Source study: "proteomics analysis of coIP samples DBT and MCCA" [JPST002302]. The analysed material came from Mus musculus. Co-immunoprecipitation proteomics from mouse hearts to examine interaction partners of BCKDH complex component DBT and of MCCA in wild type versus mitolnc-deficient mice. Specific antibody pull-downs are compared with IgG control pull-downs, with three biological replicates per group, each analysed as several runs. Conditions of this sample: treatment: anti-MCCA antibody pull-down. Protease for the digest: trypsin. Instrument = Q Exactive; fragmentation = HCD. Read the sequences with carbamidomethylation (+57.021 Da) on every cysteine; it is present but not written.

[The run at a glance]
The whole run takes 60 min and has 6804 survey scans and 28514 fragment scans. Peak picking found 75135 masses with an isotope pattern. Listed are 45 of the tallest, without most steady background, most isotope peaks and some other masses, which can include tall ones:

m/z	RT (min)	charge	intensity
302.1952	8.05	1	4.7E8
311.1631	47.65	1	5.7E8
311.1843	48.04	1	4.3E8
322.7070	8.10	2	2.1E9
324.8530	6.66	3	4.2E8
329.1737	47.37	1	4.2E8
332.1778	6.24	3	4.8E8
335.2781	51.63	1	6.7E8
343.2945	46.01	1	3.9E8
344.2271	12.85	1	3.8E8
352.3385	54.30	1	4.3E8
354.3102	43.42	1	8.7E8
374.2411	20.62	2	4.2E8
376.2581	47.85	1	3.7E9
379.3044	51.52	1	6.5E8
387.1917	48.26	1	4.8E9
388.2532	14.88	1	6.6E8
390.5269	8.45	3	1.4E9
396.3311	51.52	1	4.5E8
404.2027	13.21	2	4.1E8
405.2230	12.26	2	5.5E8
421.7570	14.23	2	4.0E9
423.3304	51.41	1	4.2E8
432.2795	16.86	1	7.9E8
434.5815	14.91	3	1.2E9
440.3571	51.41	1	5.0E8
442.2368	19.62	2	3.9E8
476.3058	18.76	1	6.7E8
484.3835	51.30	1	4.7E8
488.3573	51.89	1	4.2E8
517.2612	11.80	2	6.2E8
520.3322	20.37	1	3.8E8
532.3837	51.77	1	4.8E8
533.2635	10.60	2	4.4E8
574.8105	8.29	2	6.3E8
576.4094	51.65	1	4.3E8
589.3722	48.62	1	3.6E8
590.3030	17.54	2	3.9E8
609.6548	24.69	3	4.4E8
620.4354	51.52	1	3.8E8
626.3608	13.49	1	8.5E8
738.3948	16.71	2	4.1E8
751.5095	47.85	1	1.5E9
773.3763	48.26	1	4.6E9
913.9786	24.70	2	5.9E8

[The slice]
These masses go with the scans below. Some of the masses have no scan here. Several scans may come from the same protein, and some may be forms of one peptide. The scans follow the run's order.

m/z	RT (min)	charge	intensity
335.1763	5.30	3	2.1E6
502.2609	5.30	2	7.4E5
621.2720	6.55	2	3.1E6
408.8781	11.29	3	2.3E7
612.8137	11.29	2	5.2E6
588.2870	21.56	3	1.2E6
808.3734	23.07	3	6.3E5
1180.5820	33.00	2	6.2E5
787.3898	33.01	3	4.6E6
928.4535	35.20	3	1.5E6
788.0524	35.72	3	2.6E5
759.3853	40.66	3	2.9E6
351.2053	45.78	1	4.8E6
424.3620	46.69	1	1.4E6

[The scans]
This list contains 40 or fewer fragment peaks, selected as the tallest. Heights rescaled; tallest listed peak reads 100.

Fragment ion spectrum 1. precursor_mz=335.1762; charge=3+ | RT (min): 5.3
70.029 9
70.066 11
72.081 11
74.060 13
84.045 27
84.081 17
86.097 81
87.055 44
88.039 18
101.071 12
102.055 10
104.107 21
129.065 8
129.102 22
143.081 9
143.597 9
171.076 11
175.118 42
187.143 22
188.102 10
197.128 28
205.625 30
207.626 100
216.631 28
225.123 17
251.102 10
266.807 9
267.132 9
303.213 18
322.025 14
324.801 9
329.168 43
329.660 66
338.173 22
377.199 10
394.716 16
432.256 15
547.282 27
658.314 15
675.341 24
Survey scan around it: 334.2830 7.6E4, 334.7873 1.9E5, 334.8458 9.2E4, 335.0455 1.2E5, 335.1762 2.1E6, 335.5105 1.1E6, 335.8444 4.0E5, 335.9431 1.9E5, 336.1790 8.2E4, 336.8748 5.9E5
Likeliest peptide: NTLQDEKR - 0.99
Source protein: Myosin-11 (Myh11, O08638)
Ions assigned:
m/z 207.626: y(3)-H2O^2
m/z 86.097: Imm-L/I
m/z 329.660: y(5)-NH3^2
m/z 87.055: a(1)
m/z 175.118: y(1)
m/z 216.631: y(3)^2
m/z 84.045: Imm-E-H2O
m/z 547.282: y(4)
m/z 675.341: y(5)
m/z 338.173: y(5)^2
m/z 303.213: y(2)
m/z 88.039: Imm-D
m/z 84.081: Imm-K-NH3
m/z 394.716: y(6)^2
m/z 432.256: y(3)
m/z 658.314: y(5)-NH3
m/z 74.060: Imm-T
m/z 101.071: Imm-Q
m/z 188.102: a(2)
m/z 102.055: Imm-E
m/z 143.597: y(2)-NH3^2

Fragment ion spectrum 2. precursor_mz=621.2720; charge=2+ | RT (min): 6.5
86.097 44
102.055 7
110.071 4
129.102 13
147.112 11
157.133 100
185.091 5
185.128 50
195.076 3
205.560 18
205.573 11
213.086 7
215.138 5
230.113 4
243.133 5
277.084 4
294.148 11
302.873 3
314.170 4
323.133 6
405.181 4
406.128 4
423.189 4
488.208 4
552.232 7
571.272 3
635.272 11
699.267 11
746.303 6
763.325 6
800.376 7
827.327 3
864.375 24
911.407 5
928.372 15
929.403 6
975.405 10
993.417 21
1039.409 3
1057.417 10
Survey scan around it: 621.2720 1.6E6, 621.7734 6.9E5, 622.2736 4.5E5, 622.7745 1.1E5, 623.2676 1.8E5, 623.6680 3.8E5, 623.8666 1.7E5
Likeliest peptide: ALETQM(ox)EEM(ox)K - 0.99
Source protein: Myosin-11 (Myh11, O08638)
Ions assigned:
m/z 157.133: a(2)
m/z 185.128: b(2)
m/z 86.097: Imm-L/I
m/z 864.375: y(7)-CH4SO
m/z 993.417: y(8)-CH4SO
m/z 928.372: y(7)
m/z 129.102: y(1)-H2O
m/z 294.148: y(2)
m/z 635.272: y(5)-CH4SO
m/z 699.267: y(5)
m/z 147.112: y(1)
m/z 1057.417: y(8)
m/z 552.232: y(4)
m/z 102.055: Imm-E
m/z 763.325: y(6)-CH4SO
m/z 243.133: int. LE
m/z 215.138: int. LE-CO
m/z 314.170: b(3)
m/z 423.189: y(3)
m/z 405.181: y(3)-H2O
m/z 230.113: int. TQ
m/z 406.128: int. M(ox)EE
m/z 277.084: int. M(ox)E
m/z 827.327: y(6)
m/z 1039.409: y(8)-H2O

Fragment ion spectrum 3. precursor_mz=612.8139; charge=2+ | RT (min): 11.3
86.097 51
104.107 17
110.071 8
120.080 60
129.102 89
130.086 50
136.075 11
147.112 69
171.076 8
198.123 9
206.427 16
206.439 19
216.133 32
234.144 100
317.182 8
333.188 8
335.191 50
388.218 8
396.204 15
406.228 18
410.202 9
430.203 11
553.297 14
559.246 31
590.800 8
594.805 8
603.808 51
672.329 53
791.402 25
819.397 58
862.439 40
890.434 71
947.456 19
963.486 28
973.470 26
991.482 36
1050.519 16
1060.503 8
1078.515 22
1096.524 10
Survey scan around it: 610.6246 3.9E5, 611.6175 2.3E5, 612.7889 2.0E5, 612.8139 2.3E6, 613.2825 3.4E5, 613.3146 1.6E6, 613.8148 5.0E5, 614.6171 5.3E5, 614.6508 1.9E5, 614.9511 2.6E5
Likeliest peptide: ASRDEIFATSK - 0.99
Source protein: Myosin-11 (Myh11, O08638)
Ions assigned:
m/z 234.144: y(2)
m/z 129.102: y(1)-H2O
m/z 890.434: b(8)
m/z 147.112: y(1)
m/z 120.080: Imm-F
m/z 819.397: b(7)
m/z 672.329: b(6)
m/z 603.808: prec-H2O^2
m/z 86.097: Imm-L/I
m/z 335.191: y(3)
m/z 130.086: y(1)-NH3
m/z 862.439: a(8)
m/z 991.482: b(9)
m/z 216.133: y(2)-H2O
m/z 559.246: b(5)
m/z 963.486: a(9)
m/z 973.470: b(9)-H2O
m/z 791.402: a(7)
m/z 1078.515: b(10)
m/z 406.228: y(4)
m/z 1050.519: a(10)
m/z 553.297: y(5)
m/z 430.203: b(4)
m/z 410.202: b(7)^2
m/z 1060.503: b(10)-H2O
m/z 388.218: y(4)-H2O
m/z 317.182: y(3)-H2O

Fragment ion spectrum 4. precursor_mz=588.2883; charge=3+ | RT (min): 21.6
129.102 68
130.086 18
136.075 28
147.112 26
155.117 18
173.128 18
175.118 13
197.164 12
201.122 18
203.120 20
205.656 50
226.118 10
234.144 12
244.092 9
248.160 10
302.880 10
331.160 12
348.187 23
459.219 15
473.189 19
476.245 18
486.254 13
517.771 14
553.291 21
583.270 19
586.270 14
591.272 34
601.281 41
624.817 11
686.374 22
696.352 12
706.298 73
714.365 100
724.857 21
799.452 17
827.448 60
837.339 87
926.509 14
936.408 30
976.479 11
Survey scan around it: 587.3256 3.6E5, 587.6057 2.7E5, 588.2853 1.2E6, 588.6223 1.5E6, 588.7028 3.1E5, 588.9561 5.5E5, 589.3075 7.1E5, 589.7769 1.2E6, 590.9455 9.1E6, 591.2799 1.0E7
Likeliest peptide: KLEDDILVMDDQNSK - 0.99
Source protein: Myosin-11 (Myh11, O08638)
Ions assigned:
m/z 714.365: b(6)
m/z 837.339: y(7)
m/z 706.298: y(6)
m/z 129.102: y(1)-H2O
m/z 827.448: b(7)
m/z 601.281: b(5)
m/z 591.272: y(5)
m/z 936.408: y(8)
m/z 147.112: y(1)
m/z 348.187: y(3)
m/z 686.374: a(6)
m/z 583.270: b(5)-H2O
m/z 473.189: int. LEDD
m/z 130.086: y(1)-NH3
m/z 476.245: y(4)
m/z 799.452: a(7)
m/z 459.219: y(4)-NH3
m/z 926.509: b(8)
m/z 486.254: b(4)
m/z 331.160: y(3)-NH3
m/z 234.144: y(2)
m/z 696.352: b(6)-H2O
m/z 244.092: int. DQ

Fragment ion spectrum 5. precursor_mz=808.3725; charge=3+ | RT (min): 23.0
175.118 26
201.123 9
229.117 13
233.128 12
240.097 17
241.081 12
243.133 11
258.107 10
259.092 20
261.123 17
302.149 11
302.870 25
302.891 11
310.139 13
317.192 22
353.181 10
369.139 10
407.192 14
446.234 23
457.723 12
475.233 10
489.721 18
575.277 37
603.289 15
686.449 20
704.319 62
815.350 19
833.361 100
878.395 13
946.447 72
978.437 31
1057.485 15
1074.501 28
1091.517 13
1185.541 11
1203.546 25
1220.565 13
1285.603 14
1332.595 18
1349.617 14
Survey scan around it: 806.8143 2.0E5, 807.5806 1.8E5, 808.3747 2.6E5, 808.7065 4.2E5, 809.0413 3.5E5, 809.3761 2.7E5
Likeliest peptide: KM(ox)AQQM(ox)LDLEEQLEEEEAAR - 0.99
Source protein: Myosin-11 (Myh11, O08638)
Ions assigned:
m/z 833.361: y(7)
m/z 946.447: y(8)
m/z 704.319: y(6)
m/z 575.277: y(5)
m/z 978.437: b(8)
m/z 1074.501: y(9)
m/z 175.118: y(1)
m/z 1203.546: y(10)
m/z 446.234: y(4)
m/z 317.192: y(3)
m/z 259.092: int. EE
m/z 815.350: y(7)-H2O
m/z 1332.595: y(11)
m/z 489.721: b(8)^2
m/z 240.097: int. EQ-H2O
m/z 1057.485: y(9)-NH3
m/z 603.289: b(5)
m/z 1285.603: b(11)-CH4SO
m/z 1349.617: b(11)
m/z 229.117: b(4)-H2O^2
m/z 1091.517: b(9)
m/z 1220.565: b(10)
m/z 241.081: int. EE-H2O
m/z 1185.541: y(10)-H2O
m/z 302.149: b(5)^2
m/z 243.133: int. LE
m/z 258.107: int. EQ
m/z 475.233: b(4)

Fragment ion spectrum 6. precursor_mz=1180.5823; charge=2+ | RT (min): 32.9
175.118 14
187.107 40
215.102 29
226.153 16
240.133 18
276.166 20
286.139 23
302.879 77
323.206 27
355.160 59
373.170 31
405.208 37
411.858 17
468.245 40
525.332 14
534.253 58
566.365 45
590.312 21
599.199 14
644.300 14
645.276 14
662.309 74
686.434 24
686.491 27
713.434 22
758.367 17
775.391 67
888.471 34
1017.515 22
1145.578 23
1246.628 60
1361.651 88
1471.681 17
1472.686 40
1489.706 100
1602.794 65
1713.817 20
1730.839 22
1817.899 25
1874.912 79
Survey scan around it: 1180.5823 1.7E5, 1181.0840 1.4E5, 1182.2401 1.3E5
Likeliest peptide: DVASLGSQLQDTQELLQEETR - 0.99
Source protein: Myosin-11 (Myh11, O08638)
Ions assigned:
m/z 1489.706: y(12)
m/z 1361.651: y(11)
m/z 1874.912: y(16)
m/z 662.309: y(5)
m/z 775.391: y(6)
m/z 1602.794: y(13)
m/z 1246.628: y(10)
m/z 355.160: b(4)-H2O
m/z 534.253: y(4)
m/z 187.107: a(2)
m/z 468.245: b(5)-H2O
m/z 1472.686: b(14)
m/z 405.208: y(3)
m/z 888.471: y(7)
m/z 373.170: b(4)
m/z 215.102: b(2)
m/z 1817.899: y(15)
m/z 1145.578: y(9)
m/z 286.139: b(3)
m/z 1017.515: y(8)
m/z 1730.839: y(14)
m/z 1713.817: y(14)-NH3
m/z 276.166: y(2)
m/z 758.367: b(8)
m/z 644.300: y(5)-H2O
m/z 175.118: y(1)
m/z 645.276: y(5)-NH3

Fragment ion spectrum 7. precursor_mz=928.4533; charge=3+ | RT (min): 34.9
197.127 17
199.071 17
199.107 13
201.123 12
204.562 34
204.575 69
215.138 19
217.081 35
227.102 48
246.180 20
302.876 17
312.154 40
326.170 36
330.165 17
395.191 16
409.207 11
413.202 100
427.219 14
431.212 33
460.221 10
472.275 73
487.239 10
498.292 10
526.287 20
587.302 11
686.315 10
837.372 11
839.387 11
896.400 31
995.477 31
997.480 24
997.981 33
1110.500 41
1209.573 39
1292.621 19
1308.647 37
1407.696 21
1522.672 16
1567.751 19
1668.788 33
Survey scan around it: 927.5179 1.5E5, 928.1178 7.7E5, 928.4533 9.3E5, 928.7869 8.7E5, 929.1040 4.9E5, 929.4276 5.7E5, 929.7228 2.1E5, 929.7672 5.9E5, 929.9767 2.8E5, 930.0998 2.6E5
Likeliest peptide: no reliable match

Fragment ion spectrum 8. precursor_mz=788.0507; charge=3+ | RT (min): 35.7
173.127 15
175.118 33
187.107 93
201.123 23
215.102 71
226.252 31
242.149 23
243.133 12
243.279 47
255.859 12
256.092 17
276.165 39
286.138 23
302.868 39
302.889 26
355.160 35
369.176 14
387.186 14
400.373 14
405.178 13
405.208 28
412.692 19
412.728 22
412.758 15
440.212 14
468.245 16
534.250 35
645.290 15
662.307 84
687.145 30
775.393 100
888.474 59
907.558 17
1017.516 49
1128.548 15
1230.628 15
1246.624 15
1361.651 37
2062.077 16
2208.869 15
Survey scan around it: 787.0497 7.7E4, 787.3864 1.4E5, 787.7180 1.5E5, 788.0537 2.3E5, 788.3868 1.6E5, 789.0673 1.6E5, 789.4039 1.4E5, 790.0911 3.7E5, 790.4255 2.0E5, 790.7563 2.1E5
Likeliest peptide: DVASLGSQ(deam)LQDTQELLQEETR as its M+1 isotope - 0.55; DVASLGSQLQ(deam)DTQELLQEETR as its M+1 isotope - 0.35
Source protein: Myosin-11 (Myh11, O08638)
Ions assigned, assuming the first:
m/z 775.393: y(6)
m/z 187.107: a(2)
m/z 662.307: y(5)
m/z 215.102: b(2)
m/z 888.474: y(7)
m/z 1017.516: y(8)
m/z 276.165: y(2)
m/z 1361.651: y(11)
m/z 355.160: b(4)-H2O
m/z 534.250: y(4)
m/z 175.118: y(1)
m/z 405.208: y(3)
m/z 242.149: int. LQ
m/z 201.123: int. SL
m/z 286.138: b(3)
m/z 468.245: b(5)-H2O
m/z 173.127: int. SL-CO
m/z 1128.548: y(9)-NH3
m/z 1246.624: y(10)
m/z 387.186: int. LGSQ(deam)
m/z 243.133: int. Q(deam)L

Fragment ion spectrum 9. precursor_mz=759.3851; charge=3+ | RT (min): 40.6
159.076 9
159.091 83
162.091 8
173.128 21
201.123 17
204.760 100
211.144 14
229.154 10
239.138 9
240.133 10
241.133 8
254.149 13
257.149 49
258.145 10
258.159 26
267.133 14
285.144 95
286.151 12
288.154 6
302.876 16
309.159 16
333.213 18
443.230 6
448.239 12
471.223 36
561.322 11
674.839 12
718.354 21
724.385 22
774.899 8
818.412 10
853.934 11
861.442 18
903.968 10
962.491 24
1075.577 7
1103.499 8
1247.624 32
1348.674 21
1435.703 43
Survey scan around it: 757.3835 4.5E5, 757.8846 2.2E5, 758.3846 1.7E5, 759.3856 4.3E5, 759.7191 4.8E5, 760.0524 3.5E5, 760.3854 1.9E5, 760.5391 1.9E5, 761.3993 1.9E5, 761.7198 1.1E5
Likeliest peptide: not identified

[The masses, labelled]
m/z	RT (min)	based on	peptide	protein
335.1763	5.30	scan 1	NTLQDEKR	Myh11
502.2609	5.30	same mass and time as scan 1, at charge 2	NTLQDEKR	Myh11
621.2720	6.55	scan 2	ALETQM(ox)EEM(ox)K	Myh11
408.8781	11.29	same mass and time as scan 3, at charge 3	ASRDEIFATSK	Myh11
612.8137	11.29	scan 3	ASRDEIFATSK	Myh11
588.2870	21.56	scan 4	KLEDDILVMDDQNSK	Myh11
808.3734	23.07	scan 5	KM(ox)AQQM(ox)LDLEEQLEEEEAAR	Myh11
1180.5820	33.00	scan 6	DVASLGSQLQDTQELLQEETR	Myh11
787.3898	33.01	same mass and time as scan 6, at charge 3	DVASLGSQLQDTQELLQEETR	Myh11
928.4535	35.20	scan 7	unknown	-
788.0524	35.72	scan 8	DVASLGSQ(deam)LQDTQELLQEETR as its M+1 isotope (uncertain)	Myh11
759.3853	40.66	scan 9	unknown	-
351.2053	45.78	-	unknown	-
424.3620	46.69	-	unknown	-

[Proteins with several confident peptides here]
- Scans 1, 2, 3, 4, 5, 6 and 8: 6 peptides of Myosin-11 (Myh11, O08638). These scans cover residues 947-966, 982-996, 1309-1329, 1536-1545, 1666-1676 and 1725-1732 of its 1972 residues.